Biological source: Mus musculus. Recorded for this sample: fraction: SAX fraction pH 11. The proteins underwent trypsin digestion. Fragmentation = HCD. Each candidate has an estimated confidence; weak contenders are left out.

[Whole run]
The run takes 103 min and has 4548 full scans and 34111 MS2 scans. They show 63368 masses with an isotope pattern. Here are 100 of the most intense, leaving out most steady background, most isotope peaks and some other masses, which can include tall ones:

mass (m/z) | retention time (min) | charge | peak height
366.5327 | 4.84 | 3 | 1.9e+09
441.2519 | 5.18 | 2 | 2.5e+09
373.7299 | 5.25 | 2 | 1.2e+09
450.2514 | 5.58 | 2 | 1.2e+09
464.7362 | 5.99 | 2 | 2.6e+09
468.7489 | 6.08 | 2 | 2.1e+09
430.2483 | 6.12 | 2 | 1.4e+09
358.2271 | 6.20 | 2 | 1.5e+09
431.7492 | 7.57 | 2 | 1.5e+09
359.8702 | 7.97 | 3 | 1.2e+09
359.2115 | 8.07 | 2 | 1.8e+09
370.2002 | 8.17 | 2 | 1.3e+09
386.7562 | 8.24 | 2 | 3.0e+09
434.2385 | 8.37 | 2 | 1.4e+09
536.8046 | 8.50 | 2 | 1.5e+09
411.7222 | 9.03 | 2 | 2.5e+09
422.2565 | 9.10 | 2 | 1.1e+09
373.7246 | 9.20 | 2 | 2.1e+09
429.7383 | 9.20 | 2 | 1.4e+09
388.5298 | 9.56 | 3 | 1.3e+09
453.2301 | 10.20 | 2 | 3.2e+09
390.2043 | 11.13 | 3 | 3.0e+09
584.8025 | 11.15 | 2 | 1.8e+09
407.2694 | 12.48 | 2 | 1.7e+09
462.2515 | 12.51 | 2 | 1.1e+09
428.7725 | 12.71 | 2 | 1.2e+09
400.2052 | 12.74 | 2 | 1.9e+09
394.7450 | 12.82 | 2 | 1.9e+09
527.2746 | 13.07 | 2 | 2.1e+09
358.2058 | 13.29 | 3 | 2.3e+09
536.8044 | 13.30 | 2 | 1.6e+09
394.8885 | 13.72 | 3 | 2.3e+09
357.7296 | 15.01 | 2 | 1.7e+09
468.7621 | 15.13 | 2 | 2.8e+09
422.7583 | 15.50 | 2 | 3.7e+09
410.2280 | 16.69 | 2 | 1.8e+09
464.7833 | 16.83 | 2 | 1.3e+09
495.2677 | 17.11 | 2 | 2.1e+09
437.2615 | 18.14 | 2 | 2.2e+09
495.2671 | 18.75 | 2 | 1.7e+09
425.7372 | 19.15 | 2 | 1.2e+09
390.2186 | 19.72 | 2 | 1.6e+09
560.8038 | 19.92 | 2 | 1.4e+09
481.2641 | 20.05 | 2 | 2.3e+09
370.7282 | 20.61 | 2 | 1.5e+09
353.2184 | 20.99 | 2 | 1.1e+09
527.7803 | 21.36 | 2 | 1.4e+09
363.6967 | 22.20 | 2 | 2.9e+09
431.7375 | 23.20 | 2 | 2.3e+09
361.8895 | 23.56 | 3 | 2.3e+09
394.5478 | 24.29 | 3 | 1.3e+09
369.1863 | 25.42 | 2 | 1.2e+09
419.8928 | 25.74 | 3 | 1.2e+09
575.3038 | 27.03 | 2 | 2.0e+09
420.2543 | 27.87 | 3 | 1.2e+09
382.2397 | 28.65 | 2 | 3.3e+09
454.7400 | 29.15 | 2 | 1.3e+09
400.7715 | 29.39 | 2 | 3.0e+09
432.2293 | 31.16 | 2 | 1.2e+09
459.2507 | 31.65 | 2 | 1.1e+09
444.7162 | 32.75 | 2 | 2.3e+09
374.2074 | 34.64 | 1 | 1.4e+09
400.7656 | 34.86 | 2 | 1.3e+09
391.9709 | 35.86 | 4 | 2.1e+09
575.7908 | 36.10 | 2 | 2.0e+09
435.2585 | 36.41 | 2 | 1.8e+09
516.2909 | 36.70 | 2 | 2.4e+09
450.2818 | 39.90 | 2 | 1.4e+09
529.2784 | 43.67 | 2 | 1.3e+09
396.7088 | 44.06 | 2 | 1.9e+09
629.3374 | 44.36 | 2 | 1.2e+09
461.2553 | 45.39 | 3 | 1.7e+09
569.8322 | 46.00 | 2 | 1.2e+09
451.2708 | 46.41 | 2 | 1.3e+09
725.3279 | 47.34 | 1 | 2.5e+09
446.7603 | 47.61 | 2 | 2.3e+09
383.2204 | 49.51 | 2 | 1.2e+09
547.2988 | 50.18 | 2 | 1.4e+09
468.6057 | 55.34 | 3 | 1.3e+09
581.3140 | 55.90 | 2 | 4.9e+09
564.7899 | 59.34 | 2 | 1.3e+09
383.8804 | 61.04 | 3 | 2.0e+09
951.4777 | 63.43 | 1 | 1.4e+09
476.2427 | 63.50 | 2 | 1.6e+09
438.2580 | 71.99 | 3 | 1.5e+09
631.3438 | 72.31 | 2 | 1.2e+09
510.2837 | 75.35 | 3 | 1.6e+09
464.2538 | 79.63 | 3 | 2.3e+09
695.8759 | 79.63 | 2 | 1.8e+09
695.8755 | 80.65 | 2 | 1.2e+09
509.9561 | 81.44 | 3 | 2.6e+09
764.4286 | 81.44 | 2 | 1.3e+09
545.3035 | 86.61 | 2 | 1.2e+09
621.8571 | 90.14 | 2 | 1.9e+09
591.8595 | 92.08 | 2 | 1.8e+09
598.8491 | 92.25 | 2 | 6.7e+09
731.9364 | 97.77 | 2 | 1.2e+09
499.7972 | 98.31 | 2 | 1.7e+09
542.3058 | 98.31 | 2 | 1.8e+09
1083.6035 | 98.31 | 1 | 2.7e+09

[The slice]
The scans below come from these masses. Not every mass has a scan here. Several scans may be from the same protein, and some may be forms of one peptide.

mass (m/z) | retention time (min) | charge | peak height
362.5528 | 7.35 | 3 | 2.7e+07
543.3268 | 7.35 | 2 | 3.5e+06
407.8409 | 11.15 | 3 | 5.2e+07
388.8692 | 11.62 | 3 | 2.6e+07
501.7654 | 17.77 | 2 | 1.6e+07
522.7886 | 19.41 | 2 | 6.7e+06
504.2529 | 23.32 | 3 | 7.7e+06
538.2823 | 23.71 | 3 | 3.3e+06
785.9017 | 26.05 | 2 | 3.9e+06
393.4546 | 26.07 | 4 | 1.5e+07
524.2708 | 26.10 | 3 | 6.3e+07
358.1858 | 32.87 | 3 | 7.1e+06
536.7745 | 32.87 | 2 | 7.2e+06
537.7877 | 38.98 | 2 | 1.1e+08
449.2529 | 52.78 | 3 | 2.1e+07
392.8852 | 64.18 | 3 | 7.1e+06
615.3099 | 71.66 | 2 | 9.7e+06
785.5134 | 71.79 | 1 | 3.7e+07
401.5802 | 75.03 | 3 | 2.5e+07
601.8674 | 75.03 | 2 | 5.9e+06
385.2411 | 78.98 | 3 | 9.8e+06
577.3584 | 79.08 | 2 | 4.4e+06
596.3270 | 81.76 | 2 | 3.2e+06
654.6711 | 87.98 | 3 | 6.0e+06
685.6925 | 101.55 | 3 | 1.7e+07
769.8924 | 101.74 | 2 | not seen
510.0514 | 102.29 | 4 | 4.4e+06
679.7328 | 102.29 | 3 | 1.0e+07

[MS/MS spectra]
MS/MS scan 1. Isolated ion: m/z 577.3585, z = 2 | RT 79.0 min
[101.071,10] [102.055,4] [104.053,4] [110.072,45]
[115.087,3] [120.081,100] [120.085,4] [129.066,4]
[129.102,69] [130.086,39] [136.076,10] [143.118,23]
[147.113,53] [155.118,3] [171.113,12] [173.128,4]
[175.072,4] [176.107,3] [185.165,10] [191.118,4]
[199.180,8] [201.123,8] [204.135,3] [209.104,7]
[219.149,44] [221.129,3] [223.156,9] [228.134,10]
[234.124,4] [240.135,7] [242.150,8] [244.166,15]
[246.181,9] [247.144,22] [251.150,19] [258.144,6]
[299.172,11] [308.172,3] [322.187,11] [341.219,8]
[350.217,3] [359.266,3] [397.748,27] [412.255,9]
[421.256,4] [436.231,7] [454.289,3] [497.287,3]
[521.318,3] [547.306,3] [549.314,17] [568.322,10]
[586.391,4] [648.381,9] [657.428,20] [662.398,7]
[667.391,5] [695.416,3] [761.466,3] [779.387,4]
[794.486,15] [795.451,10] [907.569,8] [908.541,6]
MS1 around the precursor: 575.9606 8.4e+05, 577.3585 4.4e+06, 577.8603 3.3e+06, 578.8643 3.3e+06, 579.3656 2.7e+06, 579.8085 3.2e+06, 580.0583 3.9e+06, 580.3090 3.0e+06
Matches: {"FVLHAVQLVK": "99%"}
Protein: Tripeptidyl-peptidase 2 (Tpp2, Q64514)
Peak identities:
mz,ion
147.113,y1
246.181,y2
359.266,y3
586.391,y5
657.428,y6
794.486,y7
397.748,y7^2
907.569,y8
454.289,y8^2
247.144,b2
497.287,b4
568.322,b5
667.391,b6
795.451,b7
908.541,b8
129.102,y1-H2O
130.086,y1-NH3
219.149,a2
143.118,int AV-CO
171.113,int AV
209.104,int HA
223.156,int LH-CO
228.134,int VQ
242.150,int QL
251.150,int LH
299.172,int AVQ
308.172,int HAV
322.187,int LHA
341.219,int VQL
350.217,int VLH
412.255,int AVQL
421.256,int VLHA
436.231,int HAVQ
101.071,imm(Q)
110.072,imm(H)
120.081,imm(F)

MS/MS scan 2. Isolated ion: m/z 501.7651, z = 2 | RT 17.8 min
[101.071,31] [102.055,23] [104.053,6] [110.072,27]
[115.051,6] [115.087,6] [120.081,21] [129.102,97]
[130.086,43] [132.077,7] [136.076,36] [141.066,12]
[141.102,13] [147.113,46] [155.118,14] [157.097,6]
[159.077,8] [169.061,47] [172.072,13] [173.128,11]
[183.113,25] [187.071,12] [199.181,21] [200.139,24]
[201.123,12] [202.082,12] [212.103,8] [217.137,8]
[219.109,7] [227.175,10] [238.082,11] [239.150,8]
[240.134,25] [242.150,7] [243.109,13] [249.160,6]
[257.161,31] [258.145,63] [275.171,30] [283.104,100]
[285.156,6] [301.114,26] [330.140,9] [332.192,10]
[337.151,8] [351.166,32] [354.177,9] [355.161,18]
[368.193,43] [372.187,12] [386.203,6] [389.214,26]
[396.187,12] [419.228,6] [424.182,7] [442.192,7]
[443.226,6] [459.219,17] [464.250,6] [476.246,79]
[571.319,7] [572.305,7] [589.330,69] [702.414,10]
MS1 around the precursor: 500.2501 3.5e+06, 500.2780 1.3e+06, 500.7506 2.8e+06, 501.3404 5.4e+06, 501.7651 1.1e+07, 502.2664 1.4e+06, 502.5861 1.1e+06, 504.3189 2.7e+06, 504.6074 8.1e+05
Matches: {"EGNILSNQK": "99%"}
Protein: DNA fragmentation factor subunit alpha (Dffa, O54786)
Peak identities:
mz,ion
147.113,y1
275.171,y2
389.214,y3
476.246,y4
589.330,y5
702.414,y6
187.071,b2
301.114,b3
129.102,y1-H2O
130.086,y1-NH3
257.161,y2-H2O
258.145,y2-NH3
372.187,y3-NH3
459.219,y4-NH3
571.319,y5-H2O
572.305,y5-NH3
169.061,b2-H2O
283.104,b3-H2O
396.187,b4-H2O
102.055,a1
159.077,a2
172.072,int GN
173.128,int LS-CO
183.113,int LS-H2O
199.181,int IL-CO
201.123,int LS
202.082,int SN
227.175,int IL
243.109,int NQ
285.156,int GNI
330.140,int SNQ
443.226,int LSNQ
101.071,imm(Q)

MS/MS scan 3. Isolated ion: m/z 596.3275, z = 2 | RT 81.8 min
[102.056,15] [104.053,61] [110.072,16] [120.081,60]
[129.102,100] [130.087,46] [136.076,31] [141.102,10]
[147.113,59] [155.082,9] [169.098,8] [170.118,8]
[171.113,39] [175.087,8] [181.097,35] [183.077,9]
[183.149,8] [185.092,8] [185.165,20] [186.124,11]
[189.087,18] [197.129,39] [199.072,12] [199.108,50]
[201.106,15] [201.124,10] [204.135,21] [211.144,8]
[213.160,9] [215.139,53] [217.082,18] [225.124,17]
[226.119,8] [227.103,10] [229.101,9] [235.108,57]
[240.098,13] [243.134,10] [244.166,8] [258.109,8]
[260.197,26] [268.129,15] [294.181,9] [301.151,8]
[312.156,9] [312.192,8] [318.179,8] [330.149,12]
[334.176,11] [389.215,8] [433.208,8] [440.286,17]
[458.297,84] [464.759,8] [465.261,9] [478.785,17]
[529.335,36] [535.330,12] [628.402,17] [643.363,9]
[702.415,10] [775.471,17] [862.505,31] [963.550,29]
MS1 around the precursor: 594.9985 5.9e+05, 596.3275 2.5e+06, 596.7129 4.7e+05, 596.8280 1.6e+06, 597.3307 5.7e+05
Matches: {"MPTSFVAPTIK": "99%"}
Protein: Protein Daple (Ccdc88c, Q6VGS5)
Peak identities:
mz,ion
147.113,y1
260.197,y2
458.297,y4
529.335,y5
628.402,y6
775.471,y7
862.505,y8
963.550,y9
229.101,b2
330.149,b3
129.102,y1-H2O
130.087,y1-NH3
440.286,y4-H2O
201.106,a2
294.181,int PTI-H2O
312.192,int PTI
318.179,int FVA
334.176,int SFV
433.208,int PTSF
104.053,imm(M)
120.081,imm(F)

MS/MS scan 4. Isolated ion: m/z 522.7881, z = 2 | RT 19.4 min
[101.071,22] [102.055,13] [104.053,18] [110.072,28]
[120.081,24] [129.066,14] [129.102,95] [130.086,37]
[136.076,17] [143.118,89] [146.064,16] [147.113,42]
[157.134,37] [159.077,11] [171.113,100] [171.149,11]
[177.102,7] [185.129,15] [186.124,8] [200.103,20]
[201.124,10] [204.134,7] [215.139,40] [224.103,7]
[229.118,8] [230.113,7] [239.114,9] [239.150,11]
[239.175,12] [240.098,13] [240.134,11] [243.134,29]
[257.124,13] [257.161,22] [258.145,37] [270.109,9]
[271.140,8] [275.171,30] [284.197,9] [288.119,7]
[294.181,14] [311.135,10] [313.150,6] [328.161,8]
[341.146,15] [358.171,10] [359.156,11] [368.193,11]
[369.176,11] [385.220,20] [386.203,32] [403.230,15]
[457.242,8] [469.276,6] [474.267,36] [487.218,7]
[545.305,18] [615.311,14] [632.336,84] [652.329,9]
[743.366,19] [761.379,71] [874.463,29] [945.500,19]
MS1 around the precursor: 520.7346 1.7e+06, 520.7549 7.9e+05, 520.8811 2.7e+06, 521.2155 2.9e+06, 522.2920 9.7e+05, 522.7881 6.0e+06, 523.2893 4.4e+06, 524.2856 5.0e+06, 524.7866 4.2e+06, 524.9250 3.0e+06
Matches: {"VAIESAAQQK": "99%"}
Protein: AT-rich interactive domain-containing protein 2 (Arid2, E9Q7E2)
Peak identities:
mz,ion
147.113,y1
275.171,y2
403.230,y3
474.267,y4
545.305,y5
632.336,y6
761.379,y7
874.463,y8
945.500,y9
171.113,b2
284.197,b3
129.102,y1-H2O
130.086,y1-NH3
257.161,y2-H2O
258.145,y2-NH3
385.220,y3-H2O
386.203,y3-NH3
457.242,y4-NH3
615.311,y6-NH3
743.366,y7-H2O
143.118,a2
157.134,int AI-CO
159.077,int SA
185.129,int AI
200.103,int AQ
215.139,int IE-CO
230.113,int SAA
243.134,int IE
257.124,int QQ
270.109,int ESA-H2O
271.140,int AAQ
288.119,int ESA
328.161,int AQQ
358.171,int SAAQ
359.156,int ESAA
101.071,imm(Q)
102.055,imm(E)

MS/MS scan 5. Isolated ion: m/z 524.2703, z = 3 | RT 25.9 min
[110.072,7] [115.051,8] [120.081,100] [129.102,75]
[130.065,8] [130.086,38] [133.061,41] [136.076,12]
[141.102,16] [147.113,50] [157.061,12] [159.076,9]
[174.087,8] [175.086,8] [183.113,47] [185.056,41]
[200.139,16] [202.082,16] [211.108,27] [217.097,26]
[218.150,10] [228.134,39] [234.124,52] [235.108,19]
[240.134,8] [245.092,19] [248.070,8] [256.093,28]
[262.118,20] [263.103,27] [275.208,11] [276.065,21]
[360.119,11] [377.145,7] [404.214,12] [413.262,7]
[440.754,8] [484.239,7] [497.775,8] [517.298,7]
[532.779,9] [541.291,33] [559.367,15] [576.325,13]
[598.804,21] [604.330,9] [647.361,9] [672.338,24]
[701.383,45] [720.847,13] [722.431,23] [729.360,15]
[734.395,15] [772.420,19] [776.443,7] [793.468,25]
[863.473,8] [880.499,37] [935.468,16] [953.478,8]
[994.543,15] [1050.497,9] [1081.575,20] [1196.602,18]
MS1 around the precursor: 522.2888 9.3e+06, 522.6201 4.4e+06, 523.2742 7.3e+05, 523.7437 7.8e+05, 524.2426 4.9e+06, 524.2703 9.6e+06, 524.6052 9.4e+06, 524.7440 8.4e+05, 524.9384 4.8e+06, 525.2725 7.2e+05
Matches: {"INFDSNSAYRQKK": "99%"}
Protein: Succinate--CoA ligase [ADP-forming] subunit beta, mitochondrial (Sucla2, Q9Z2I9)
Peak identities:
mz,ion
147.113,y1
275.208,y2
559.367,y4
722.431,y5
793.468,y6
880.499,y7
440.754,y7^2
994.543,y8
497.775,y8^2
1081.575,y9
541.291,y9^2
1196.602,y10
598.804,y10^2
672.338,y11^2
729.360,y12^2
228.134,b2
129.102,y1-H2O
130.086,y1-NH3
776.443,y6-NH3
863.473,y7-NH3
532.779,y9-NH3^2
720.847,y12-NH3^2
211.108,b2-NH3
200.139,a2
159.076,int SA
174.087,int SN-CO
202.082,int SN
234.124,int NF-CO
235.108,int AY
262.118,int NF
263.103,int FD
377.145,int NFD
413.262,int RQK
576.325,int YRQK
120.081,imm(F)
136.076,imm(Y)

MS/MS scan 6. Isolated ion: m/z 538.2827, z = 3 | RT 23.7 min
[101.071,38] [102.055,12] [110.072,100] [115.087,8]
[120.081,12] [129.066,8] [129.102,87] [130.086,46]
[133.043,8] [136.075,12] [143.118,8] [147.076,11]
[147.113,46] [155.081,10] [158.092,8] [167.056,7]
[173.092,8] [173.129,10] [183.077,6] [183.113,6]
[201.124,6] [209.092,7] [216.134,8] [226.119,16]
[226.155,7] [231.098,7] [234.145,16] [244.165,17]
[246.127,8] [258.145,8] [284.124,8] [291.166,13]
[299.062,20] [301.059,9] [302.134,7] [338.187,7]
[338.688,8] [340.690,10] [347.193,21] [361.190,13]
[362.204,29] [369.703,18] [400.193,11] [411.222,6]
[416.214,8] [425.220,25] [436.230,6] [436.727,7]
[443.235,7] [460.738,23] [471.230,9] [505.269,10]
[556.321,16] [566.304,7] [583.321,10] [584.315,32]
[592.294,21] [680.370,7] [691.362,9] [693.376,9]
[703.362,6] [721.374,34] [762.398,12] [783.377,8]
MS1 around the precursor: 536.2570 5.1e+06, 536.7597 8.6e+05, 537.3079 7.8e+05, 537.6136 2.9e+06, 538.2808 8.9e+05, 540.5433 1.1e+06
Matches: {"ENRALHQAVTEAGSK at M+2": "99%"}
Protein: Protein Daple (Ccdc88c, Q6VGS5)
Peak identities:
mz,ion
147.113,y1
234.145,y2
291.166,y3
362.204,y4
246.127,y5^2
592.294,y6
691.362,y7
762.398,y8
400.193,b3
471.230,b4
584.315,b5
721.374,b6
361.190,b6^2
425.220,b7^2
460.738,b8^2
129.102,y1-H2O
130.086,y1-NH3
216.134,y2-H2O
173.092,y4-NH3^2
436.727,y9-H2O^2
566.304,b5-H2O
703.362,b6-H2O
416.214,b7-H2O^2
102.055,a1
443.235,a4
556.321,a5
693.376,a6
129.066,int AG
173.129,int VT-CO
183.113,int VT-H2O
201.124,int VT
231.098,int TE
284.124,int TEA-H2O
302.134,int TEA
436.230,int HQAV
101.071,imm(Q)
110.072,imm(H)

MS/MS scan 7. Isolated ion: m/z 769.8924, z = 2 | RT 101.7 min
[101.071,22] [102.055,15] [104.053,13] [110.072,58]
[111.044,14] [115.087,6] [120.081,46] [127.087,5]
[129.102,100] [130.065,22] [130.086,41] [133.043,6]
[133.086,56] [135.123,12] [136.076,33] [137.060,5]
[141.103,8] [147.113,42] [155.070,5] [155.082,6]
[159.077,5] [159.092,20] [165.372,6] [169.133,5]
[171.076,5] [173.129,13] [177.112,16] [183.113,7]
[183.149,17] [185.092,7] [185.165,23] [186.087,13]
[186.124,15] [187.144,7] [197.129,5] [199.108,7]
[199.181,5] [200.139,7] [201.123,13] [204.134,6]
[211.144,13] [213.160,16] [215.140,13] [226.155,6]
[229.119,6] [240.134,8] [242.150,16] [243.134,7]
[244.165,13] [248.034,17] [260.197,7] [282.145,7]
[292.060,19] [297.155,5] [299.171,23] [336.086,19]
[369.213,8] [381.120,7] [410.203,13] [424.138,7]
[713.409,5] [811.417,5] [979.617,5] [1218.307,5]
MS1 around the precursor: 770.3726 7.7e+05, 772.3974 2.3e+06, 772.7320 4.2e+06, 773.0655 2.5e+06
Matches: no reliable match

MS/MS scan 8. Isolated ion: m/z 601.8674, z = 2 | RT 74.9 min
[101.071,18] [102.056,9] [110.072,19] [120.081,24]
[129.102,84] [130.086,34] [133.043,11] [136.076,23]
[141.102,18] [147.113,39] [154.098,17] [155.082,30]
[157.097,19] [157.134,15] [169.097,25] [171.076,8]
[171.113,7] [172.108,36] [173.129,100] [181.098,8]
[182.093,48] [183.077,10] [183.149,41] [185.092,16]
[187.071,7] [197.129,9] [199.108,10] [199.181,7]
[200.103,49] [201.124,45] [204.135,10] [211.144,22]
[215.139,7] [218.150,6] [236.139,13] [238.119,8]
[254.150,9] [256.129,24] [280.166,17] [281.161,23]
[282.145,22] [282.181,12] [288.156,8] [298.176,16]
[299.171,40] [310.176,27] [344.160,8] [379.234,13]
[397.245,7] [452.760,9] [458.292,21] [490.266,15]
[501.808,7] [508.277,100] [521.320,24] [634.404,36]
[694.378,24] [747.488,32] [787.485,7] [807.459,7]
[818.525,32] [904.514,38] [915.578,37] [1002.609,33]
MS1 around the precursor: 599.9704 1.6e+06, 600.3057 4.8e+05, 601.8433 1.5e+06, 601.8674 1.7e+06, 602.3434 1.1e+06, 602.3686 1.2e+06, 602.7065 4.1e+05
Matches: {"TVSPALIARFK": "99%"}
Protein: Cullin-associated NEDD8-dissociated protein 1 (Cand1, Q6ZQ38)
Peak identities:
mz,ion
147.113,y1
521.320,y4
634.404,y5
747.488,y6
818.525,y7
915.578,y8
458.292,y8^2
1002.609,y9
501.808,y9^2
201.124,b2
288.156,b3
129.102,y1-H2O
130.086,y1-NH3
173.129,a2
238.119,int SPA-H2O
256.129,int SPA
282.181,int PAL
120.081,imm(F)
Probably mixed in: QAVPISVPTYK, 2+, precursor 601.85. Ions: b2 200.103, b3 299.171, y2 310.176, y4 508.277, y6 694.378, y7 807.459, y8 904.514

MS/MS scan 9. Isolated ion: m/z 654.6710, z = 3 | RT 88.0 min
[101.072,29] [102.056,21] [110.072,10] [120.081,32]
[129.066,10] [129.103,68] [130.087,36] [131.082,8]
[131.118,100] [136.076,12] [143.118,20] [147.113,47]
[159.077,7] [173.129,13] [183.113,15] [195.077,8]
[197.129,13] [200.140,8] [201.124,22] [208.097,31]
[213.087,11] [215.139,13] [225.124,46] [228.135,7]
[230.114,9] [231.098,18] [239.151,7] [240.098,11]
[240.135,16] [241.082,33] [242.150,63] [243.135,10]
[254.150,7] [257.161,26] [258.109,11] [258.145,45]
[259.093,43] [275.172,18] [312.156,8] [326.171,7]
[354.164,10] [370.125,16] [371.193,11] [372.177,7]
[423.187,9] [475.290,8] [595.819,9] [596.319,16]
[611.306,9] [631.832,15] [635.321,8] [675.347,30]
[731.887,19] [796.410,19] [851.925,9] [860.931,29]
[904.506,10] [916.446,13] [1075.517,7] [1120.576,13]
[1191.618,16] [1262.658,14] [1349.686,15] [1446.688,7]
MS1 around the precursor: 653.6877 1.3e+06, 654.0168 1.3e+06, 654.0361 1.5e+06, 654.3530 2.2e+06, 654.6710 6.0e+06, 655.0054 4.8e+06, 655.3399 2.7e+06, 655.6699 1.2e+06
Matches: {"LQEELSAATDRIC[Carbamidomethyl]SLQK": "99%"}
Protein: RUN and FYVE domain-containing protein 1 (Rufy1, Q8BIJ7)
Peak identities:
mz,ion
147.113,y1
275.172,y2
475.290,y4
635.321,y5
904.506,y7
1120.576,y9
1191.618,y10
1262.658,y11
631.832,y11^2
1349.686,y12
675.347,y12^2
731.887,y13^2
796.410,y14^2
860.931,y15^2
242.150,b2
371.193,b3
129.103,y1-H2O
130.087,y1-NH3
257.161,y2-H2O
258.145,y2-NH3
851.925,y15-H2O^2
916.446,y16-NH3^2
225.124,b2-NH3
354.164,b3-NH3
131.082,int SA-CO
159.077,int SA
173.129,int LS-CO
183.113,int LS-H2O
201.124,int LS
215.139,int EL-CO
230.114,int SAA
231.098,int EE-CO
240.098,int QE-H2O
241.082,int EE-H2O
243.135,int EL
258.109,int QE
259.093,int EE
372.177,int EEL
101.072,imm(Q)
102.056,imm(E)

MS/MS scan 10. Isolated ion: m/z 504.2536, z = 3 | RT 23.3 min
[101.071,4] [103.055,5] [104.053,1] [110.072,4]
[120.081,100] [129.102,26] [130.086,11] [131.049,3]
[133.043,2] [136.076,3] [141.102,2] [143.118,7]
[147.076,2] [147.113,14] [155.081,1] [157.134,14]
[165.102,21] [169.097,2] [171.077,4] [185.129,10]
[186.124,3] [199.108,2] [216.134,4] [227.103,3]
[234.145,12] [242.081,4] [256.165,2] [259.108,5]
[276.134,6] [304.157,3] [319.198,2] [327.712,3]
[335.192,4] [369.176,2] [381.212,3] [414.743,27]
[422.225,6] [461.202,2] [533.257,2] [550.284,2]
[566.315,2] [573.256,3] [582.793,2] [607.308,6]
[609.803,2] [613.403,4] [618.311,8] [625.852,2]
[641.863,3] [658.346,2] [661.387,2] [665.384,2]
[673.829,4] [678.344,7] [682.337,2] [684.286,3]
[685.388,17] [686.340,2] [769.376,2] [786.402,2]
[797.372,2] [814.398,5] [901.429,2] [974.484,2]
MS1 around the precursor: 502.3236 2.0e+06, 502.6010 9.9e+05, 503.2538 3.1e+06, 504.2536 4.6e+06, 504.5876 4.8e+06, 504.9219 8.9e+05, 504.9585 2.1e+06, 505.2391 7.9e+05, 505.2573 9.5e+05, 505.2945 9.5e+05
Matches: {"FQAC[Carbamidomethyl]RANLQSTSK": "99%"}
Protein: DmX-like protein 1 (Dmxl1, Q6PNC0)
Peak identities:
mz,ion
147.113,y1
234.145,y2
335.192,y3
422.225,y4
550.284,y5
582.793,y10^2
618.311,y11^2
682.337,y12^2
276.134,b2
129.102,y1-H2O
130.086,y1-NH3
216.134,y2-H2O
533.257,y5-NH3
609.803,y11-NH3^2
259.108,b2-NH3
101.071,imm(Q)
120.081,imm(F)
133.043,imm(C(cam))

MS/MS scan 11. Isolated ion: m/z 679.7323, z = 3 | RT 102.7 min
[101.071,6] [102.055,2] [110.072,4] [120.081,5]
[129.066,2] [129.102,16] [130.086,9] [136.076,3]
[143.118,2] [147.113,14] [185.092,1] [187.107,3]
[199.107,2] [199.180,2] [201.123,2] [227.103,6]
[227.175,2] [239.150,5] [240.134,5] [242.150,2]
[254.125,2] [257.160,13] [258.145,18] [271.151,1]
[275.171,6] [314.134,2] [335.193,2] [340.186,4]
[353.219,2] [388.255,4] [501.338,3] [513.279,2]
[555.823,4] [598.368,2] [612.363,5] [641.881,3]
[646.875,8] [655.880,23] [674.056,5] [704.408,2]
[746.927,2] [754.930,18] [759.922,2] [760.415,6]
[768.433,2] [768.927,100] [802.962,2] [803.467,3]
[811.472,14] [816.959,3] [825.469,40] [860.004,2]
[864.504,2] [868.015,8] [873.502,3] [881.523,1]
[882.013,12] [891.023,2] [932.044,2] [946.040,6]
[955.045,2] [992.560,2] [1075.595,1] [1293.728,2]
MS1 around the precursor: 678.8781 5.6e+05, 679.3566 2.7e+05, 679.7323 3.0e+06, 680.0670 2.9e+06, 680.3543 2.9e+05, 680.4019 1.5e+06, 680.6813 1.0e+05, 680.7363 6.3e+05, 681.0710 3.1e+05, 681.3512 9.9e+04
Matches: {"NRIERVLGATLSPELIQK": "99%"}
Protein: Puromycin-sensitive aminopeptidase (Npepps, Q11011)
Peak identities:
mz,ion
147.113,y1
275.171,y2
388.255,y3
501.338,y4
271.151,b2
513.279,b4
335.193,b5^2
881.523,b7
555.823,b10^2
612.363,b11^2
655.880,b12^2
704.408,b13^2
768.927,b14^2
825.469,b15^2
882.013,b16^2
946.040,b17^2
129.102,y1-H2O
130.086,y1-NH3
257.160,y2-H2O
258.145,y2-NH3
254.125,b2-NH3
864.504,b7-NH3
992.560,b9-NH3
1293.728,b12-NH3
646.875,b12-H2O^2
759.922,b14-H2O^2
760.415,b14-NH3^2
816.959,b15-NH3^2
873.502,b16-NH3^2
674.056,parent-NH3^3
129.066,int GA
185.092,int SP
199.107,int PE-CO
199.180,int LI-CO
201.123,int LS
227.103,int PE
227.175,int LI
242.150,int IQ
314.134,int SPE
340.186,int PEL
101.071,imm(Q)
102.055,imm(E)

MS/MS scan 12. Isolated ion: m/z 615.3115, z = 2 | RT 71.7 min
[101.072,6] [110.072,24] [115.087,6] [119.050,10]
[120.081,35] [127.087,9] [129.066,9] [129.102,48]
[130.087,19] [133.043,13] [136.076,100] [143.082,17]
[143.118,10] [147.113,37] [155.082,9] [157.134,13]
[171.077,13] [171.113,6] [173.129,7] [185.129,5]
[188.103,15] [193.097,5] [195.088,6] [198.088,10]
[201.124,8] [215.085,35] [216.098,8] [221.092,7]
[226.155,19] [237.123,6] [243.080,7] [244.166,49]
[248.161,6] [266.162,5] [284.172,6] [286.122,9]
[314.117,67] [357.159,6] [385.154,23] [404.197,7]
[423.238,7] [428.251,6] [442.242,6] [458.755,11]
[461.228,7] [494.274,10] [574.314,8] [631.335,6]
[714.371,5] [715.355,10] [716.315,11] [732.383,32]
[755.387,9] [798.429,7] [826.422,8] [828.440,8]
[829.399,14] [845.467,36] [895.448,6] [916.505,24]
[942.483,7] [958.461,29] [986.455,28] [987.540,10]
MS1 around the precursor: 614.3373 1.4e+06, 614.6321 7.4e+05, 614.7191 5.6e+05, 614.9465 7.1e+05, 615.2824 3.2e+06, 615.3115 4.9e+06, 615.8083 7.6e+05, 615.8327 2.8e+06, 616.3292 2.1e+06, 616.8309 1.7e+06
Matches: {"C[Pyro-carbamidomethyl]VAALTRAC[Carbamidomethyl]PK": "75%"}
Protein: Cullin-associated NEDD8-dissociated protein 1 (Cand1, Q6ZQ38), if the peptide is right
Peak identities:
mz,ion
147.113,y1
244.166,y2
404.197,y3
631.335,y5
732.383,y6
845.467,y7
423.238,y7^2
916.505,y8
458.755,y8^2
987.540,y9
494.274,y9^2
243.080,b2
314.117,b3
385.154,b4
755.387,b7
826.422,b8
986.455,b9
129.102,y1-H2O
130.087,y1-NH3
226.155,y2-H2O
714.371,y6-H2O
715.355,y6-NH3
828.440,y7-NH3
215.085,a2
286.122,a3
357.159,a4
798.429,a8
958.461,a9
115.087,int AA-CO
143.082,int AA
143.118,int VA-CO
157.134,int AL-CO
171.113,int VA
185.129,int AL
133.043,imm(C(cam))

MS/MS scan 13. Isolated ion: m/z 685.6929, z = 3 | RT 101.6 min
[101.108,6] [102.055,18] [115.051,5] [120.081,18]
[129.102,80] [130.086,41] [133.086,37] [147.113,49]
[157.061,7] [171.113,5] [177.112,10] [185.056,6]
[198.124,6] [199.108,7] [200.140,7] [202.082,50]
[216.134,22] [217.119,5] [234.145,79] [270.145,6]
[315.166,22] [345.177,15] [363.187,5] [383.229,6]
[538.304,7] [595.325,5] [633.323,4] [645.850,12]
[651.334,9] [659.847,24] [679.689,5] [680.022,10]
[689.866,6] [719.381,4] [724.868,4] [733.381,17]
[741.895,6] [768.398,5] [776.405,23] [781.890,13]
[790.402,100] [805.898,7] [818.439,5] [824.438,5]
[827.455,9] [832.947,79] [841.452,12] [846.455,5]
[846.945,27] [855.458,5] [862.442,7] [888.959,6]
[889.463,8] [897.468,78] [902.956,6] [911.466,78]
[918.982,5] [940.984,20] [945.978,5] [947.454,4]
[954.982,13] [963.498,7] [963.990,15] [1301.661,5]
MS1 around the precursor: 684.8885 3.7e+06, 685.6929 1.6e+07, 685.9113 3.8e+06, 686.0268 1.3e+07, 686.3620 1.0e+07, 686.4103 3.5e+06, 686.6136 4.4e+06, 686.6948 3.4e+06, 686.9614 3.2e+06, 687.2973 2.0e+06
Matches: {"SNLLSRFTRNEFNLESK": "99%"}
Protein: Ras-related protein Rab-11B (Rab11b, P46638) (or a close relative)
Peak identities:
mz,ion
147.113,y1
234.145,y2
363.187,y3
202.082,b2
315.166,b3
538.304,b9^2
595.325,b10^2
659.847,b11^2
733.381,b12^2
790.402,b13^2
846.945,b14^2
911.466,b15^2
954.982,b16^2
129.102,y1-H2O
130.086,y1-NH3
216.134,y2-H2O
217.119,y2-NH3
345.177,y3-H2O
805.898,y13-NH3^2
862.442,y14-NH3^2
918.982,y15-NH3^2
185.056,b2-NH3
1301.661,b11-NH3
651.334,b11-NH3^2
724.868,b12-NH3^2
781.890,b13-NH3^2
902.956,b15-NH3^2
945.978,b16-H2O^2
679.689,parent-H2O^3
680.022,parent-NH3^3
101.108,imm(K)
102.055,imm(E)
120.081,imm(F)

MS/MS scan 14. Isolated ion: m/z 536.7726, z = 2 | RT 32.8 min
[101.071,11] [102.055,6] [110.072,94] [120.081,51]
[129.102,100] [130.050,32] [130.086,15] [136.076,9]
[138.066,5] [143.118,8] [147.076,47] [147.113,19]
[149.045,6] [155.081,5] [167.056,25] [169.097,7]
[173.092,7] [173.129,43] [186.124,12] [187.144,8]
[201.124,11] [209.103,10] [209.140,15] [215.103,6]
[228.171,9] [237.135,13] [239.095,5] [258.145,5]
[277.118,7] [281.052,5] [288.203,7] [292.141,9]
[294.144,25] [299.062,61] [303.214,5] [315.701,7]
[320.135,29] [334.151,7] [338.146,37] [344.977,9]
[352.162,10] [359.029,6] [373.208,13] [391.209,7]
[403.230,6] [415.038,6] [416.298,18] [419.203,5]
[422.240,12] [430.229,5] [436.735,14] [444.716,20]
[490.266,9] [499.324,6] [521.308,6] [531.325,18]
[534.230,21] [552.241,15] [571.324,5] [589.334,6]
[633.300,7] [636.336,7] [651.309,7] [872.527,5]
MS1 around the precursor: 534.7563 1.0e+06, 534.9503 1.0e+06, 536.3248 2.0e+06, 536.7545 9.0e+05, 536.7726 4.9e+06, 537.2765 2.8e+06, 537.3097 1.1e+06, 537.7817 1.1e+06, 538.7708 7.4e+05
Matches: {"EAHVDVKFQ": "99%"}
Protein: Succinate--CoA ligase [ADP-forming] subunit beta, mitochondrial (Sucla2, Q9Z2I9)
Peak identities:
mz,ion
147.076,y1
294.144,y2
422.240,y3
521.308,y4
636.336,y5
436.735,y7^2
338.146,b3
552.241,b5
651.309,b6
130.050,y1-NH3
277.118,y2-NH3
320.135,b3-H2O
419.203,b4-H2O
534.230,b5-H2O
633.300,b6-H2O
102.055,a1
173.092,a2
209.103,int AH
209.140,int HV-CO
215.103,int VD
228.171,int VK
237.135,int HV
352.162,int HVD
490.266,int DVKF
101.071,imm(Q)
110.072,imm(H)
120.081,imm(F)

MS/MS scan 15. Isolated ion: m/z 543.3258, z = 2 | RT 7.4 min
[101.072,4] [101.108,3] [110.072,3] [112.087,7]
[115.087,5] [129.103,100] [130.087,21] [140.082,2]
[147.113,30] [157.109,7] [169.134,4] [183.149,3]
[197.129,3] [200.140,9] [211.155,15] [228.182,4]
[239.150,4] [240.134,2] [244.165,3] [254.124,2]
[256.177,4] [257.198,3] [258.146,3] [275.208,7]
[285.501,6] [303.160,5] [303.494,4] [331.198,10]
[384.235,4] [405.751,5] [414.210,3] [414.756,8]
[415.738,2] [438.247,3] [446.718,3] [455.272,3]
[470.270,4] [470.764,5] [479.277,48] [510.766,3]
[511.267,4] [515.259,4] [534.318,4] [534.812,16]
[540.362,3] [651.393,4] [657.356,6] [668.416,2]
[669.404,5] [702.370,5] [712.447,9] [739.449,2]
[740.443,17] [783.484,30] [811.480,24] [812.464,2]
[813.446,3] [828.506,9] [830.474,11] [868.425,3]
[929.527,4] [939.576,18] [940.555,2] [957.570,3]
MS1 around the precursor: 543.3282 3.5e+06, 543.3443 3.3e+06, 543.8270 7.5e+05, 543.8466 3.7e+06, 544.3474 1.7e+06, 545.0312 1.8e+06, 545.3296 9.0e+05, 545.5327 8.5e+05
Matches: {"RVPLTSREK": "99%"}
Protein: N-acetylgalactosaminyltransferase 7 (Galnt7, Q80VA0)
Peak identities:
mz,ion
147.113,y1
830.474,y7
415.738,y7^2
256.177,b2
405.751,b7^2
470.270,b8^2
129.103,y1-H2O
130.087,y1-NH3
258.146,y2-H2O
812.464,y7-H2O
813.446,y7-NH3
239.150,b2-NH3
228.182,a2
534.318,parent-H2O^2
534.812,parent-NH3^2
101.108,imm(K)
112.087,imm(R-NH3)

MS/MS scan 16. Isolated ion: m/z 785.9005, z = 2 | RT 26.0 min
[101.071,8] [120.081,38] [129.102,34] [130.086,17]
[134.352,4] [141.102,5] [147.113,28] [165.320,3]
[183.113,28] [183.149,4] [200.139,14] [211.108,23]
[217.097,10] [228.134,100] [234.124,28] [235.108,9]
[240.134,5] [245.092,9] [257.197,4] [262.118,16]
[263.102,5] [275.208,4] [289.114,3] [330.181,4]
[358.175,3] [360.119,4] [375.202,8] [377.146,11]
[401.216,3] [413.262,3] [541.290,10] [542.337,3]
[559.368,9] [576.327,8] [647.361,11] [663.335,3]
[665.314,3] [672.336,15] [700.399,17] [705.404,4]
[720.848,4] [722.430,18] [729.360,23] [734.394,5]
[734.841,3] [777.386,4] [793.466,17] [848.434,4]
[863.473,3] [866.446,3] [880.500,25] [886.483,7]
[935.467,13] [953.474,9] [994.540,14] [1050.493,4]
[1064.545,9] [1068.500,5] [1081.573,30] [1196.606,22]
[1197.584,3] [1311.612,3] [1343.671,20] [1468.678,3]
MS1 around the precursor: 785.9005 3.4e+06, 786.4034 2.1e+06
Same neutral mass as scan 5, in a different charge state and at about the same time. Shared peaks include that scan's y6, y7, y8, y9, y9^2, y10, y11^2 and y12^2.
Matches: {"INFDSNSAYRQKK": "99%"}
Protein: Succinate--CoA ligase [ADP-forming] subunit beta, mitochondrial (Sucla2, Q9Z2I9)
Peak identities:
mz,ion
147.113,y1
275.208,y2
559.368,y4
722.430,y5
793.466,y6
880.500,y7
994.540,y8
1081.573,y9
541.290,y9^2
1196.606,y10
1343.671,y11
672.336,y11^2
729.360,y12^2
228.134,b2
375.202,b3
129.102,y1-H2O
130.086,y1-NH3
257.197,y2-H2O
542.337,y4-NH3
705.404,y5-NH3
863.473,y7-NH3
1064.545,y9-NH3
663.335,y11-H2O^2
720.848,y12-NH3^2
211.108,b2-NH3
358.175,b3-NH3
200.139,a2
777.386,parent-NH3^2
234.124,int NF-CO
235.108,int AY
262.118,int NF
263.102,int FD
289.114,int SNS
377.146,int NFD
413.262,int RQK
576.327,int YRQK
101.071,imm(Q)
120.081,imm(F)

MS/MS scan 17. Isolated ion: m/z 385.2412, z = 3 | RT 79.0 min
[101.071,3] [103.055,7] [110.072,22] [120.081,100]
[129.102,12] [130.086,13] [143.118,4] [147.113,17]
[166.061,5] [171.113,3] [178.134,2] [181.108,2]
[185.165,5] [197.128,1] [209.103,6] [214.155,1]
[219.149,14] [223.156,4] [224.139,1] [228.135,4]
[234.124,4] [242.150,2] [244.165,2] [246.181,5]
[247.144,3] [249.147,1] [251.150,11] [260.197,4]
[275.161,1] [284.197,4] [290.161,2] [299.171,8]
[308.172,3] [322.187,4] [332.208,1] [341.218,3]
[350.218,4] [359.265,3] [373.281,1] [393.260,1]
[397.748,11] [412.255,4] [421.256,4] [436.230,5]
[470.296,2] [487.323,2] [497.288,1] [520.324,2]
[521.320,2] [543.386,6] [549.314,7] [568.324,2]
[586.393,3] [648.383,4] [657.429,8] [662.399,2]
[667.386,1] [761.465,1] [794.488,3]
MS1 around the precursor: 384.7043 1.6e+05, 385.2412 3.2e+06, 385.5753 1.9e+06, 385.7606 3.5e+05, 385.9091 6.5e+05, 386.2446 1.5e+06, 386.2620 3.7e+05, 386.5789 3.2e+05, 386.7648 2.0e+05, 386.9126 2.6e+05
Same neutral mass as scan 1, in a different charge state and at about the same time. The peaks in common include that scan's b6, y1, y2, y3, y5, y6, y7 and y7^2.
Matches: {"FVLHAVQLVK": "99%"}
Protein: Tripeptidyl-peptidase 2 (Tpp2, Q64514)
Peak identities:
mz,ion
147.113,y1
246.181,y2
359.265,y3
487.323,y4
244.165,y4^2
586.393,y5
657.429,y6
794.488,y7
397.748,y7^2
247.144,b2
497.288,b4
249.147,b4^2
568.324,b5
667.386,b6
129.102,y1-H2O
130.086,y1-NH3
470.296,y4-NH3
219.149,a2
143.118,int AV-CO
171.113,int AV
181.108,int HA-CO
209.103,int HA
214.155,int QL-CO
223.156,int LH-CO
228.135,int VQ
242.150,int QL
251.150,int LH
299.171,int AVQ
308.172,int HAV
322.187,int LHA
341.218,int VQL
350.218,int VLH
412.255,int AVQL
421.256,int VLHA
436.230,int HAVQ
101.071,imm(Q)
110.072,imm(H)
120.081,imm(F)

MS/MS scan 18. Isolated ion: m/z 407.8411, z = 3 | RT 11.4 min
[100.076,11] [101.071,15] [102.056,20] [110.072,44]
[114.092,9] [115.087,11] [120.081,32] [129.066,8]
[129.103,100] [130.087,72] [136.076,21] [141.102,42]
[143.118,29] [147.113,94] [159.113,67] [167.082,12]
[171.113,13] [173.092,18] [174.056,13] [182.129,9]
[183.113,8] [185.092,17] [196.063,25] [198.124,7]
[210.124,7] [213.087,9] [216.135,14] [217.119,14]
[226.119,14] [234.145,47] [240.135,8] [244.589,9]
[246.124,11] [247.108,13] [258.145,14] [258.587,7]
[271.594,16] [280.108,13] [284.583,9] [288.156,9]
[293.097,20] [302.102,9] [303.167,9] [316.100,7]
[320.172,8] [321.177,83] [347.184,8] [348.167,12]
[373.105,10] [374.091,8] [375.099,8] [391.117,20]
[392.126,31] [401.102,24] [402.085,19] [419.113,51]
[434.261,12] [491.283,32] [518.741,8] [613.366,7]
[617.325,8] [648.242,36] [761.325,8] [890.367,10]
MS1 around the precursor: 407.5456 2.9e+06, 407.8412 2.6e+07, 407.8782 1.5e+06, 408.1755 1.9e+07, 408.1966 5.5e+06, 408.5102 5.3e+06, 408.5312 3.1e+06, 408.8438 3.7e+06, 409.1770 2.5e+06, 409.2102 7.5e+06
Matches: not identified

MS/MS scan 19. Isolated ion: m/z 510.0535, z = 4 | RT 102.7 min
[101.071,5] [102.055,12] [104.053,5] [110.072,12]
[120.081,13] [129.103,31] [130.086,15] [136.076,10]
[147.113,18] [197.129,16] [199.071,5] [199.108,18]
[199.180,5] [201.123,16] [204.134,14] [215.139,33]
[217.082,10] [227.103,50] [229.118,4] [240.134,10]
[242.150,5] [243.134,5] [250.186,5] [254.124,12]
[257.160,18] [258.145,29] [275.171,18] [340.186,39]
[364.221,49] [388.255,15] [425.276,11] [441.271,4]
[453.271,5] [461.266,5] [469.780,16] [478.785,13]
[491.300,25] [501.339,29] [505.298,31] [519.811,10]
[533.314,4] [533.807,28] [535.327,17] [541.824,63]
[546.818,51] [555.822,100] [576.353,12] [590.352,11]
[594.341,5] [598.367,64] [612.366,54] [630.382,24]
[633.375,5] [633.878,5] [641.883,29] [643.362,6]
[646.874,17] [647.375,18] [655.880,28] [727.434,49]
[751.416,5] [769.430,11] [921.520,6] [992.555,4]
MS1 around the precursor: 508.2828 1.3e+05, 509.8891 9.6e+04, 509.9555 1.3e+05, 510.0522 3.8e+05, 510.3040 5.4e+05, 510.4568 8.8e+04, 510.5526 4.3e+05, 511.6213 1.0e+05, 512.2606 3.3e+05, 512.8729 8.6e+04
The same neutral mass as scan 11, in a different charge state and at about the same time. Shared peaks include that scan's b10^2, b11^2, b12^2, y1, y2, y3 and y4.
Matches: {"NRIERVLGATLSPELIQK": "99%"}
Protein: Puromycin-sensitive aminopeptidase (Npepps, Q11011)
Peak identities:
mz,ion
147.113,y1
275.171,y2
388.255,y3
501.339,y4
630.382,y5
727.434,y6
364.221,y6^2
441.271,b7^2
469.780,b8^2
505.298,b9^2
555.822,b10^2
612.366,b11^2
655.880,b12^2
129.103,y1-H2O
130.086,y1-NH3
257.160,y2-H2O
258.145,y2-NH3
254.124,b2-NH3
751.416,b6-NH3
921.520,b8-NH3
461.266,b8-NH3^2
992.555,b9-NH3
546.818,b10-H2O^2
646.874,b12-H2O^2
197.129,int TL-H2O
199.108,int PE-CO
201.123,int LS
215.139,int TL
227.103,int PE
242.150,int IQ
243.134,int IE
340.186,int PEL
453.271,int PELI
101.071,imm(Q)
102.055,imm(E)
647.375,b12-H2O^2 13C

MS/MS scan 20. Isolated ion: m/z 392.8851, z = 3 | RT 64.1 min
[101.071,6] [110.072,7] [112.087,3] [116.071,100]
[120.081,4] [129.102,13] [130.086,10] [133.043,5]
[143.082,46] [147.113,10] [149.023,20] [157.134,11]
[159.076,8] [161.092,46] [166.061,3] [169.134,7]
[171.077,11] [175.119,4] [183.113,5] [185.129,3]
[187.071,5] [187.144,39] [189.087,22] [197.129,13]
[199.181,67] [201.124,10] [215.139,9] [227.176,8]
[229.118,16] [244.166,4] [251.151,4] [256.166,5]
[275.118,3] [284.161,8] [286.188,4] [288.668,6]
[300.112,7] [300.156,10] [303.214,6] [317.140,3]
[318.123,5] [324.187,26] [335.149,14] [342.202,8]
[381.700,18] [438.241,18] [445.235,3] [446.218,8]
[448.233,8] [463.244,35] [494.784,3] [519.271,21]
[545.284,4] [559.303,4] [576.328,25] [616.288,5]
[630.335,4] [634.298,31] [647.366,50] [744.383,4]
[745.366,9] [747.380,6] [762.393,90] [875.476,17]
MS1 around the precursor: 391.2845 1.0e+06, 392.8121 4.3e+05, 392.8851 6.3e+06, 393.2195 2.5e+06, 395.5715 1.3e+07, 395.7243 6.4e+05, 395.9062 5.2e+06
Matches: {"STLIDALC[Carbamidomethyl]RK": "99%"}
Protein: Tripeptidyl-peptidase 2 (Tpp2, Q64514)
Peak identities:
mz,ion
147.113,y1
303.214,y2
463.244,y3
576.328,y4
288.668,y4^2
647.366,y5
324.187,y5^2
762.393,y6
381.700,y6^2
875.476,y7
438.241,y7^2
494.784,y8^2
189.087,b2
129.102,y1-H2O
130.086,y1-NH3
286.188,y2-NH3
445.235,y3-H2O
446.218,y3-NH3
559.303,y4-NH3
630.335,y5-NH3
744.383,y6-H2O
745.366,y6-NH3
171.077,b2-H2O
284.161,b3-H2O
161.092,a2
157.134,int AL-CO
159.076,int DA-CO
185.129,int AL
187.071,int DA
187.144,int TL-CO
197.129,int TL-H2O
199.181,int LI-CO
201.124,int ID-CO
215.139,int TL
227.176,int LI
229.118,int ID
300.156,int IDA
317.140,int C[Carbamidomethyl]R
342.202,int LID
112.087,imm(R-NH3)
133.043,imm(C(cam))

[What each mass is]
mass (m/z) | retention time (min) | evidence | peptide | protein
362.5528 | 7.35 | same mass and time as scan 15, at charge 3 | RVPLTSREK | Galnt7
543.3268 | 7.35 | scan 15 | RVPLTSREK | Galnt7
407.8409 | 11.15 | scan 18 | unknown | -
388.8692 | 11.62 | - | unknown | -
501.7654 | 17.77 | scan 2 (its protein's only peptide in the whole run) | EGNILSNQK | Dffa (rests on one peptide)
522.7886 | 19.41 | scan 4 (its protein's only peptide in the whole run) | VAIESAAQQK | Arid2 (rests on one peptide)
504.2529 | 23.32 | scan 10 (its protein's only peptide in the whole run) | FQAC[Carbamidomethyl]RANLQSTSK | Dmxl1 (rests on one peptide)
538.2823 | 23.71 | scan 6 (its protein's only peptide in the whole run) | ENRALHQAVTEAGSK at M+2 | Ccdc88c (rests on one peptide)
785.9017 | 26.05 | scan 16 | INFDSNSAYRQKK | Sucla2
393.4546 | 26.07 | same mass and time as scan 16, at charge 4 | INFDSNSAYRQKK | Sucla2
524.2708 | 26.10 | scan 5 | INFDSNSAYRQKK | Sucla2
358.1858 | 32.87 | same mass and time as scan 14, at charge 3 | EAHVDVKFQ | Sucla2
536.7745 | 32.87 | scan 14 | EAHVDVKFQ | Sucla2
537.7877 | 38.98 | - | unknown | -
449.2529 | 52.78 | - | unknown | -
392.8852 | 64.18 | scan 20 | STLIDALC[Carbamidomethyl]RK | Tpp2
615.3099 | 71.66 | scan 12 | C[Pyro-carbamidomethyl]VAALTRAC[Carbamidomethyl]PK (uncertain) | Cand1, if the peptide is right
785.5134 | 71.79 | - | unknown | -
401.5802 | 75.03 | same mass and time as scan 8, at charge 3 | TVSPALIARFK | Cand1
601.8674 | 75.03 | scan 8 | TVSPALIARFK | Cand1
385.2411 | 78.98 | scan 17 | FVLHAVQLVK | Tpp2
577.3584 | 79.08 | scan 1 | FVLHAVQLVK | Tpp2
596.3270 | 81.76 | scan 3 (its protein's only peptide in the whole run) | MPTSFVAPTIK | Ccdc88c (rests on one peptide)
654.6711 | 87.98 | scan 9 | LQEELSAATDRIC[Carbamidomethyl]SLQK | Rufy1
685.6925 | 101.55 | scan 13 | SNLLSRFTRNEFNLESK | Rab11b (or a close relative)
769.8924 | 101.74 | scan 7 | unknown | -
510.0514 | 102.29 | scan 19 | NRIERVLGATLSPELIQK | Npepps
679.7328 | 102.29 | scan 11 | NRIERVLGATLSPELIQK | Npepps

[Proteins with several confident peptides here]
- Scans 1, 17 and 20: 2 peptides of Tripeptidyl-peptidase 2 (Tpp2, Q64514). These scans cover residues 688-697 and 1131-1140 of its 1262 residues.
- Scans 3 and 6: 2 peptides of Protein Daple (Ccdc88c, Q6VGS5). These scans cover residues 588-602 and 1716-1726 of its 2009 residues.
- Scans 5, 14 and 16: 2 peptides of Succinate--CoA ligase [ADP-forming] subunit beta, mitochondrial (Sucla2, Q9Z2I9). These scans cover residues 275-287 and 452-460 of its 463 residues.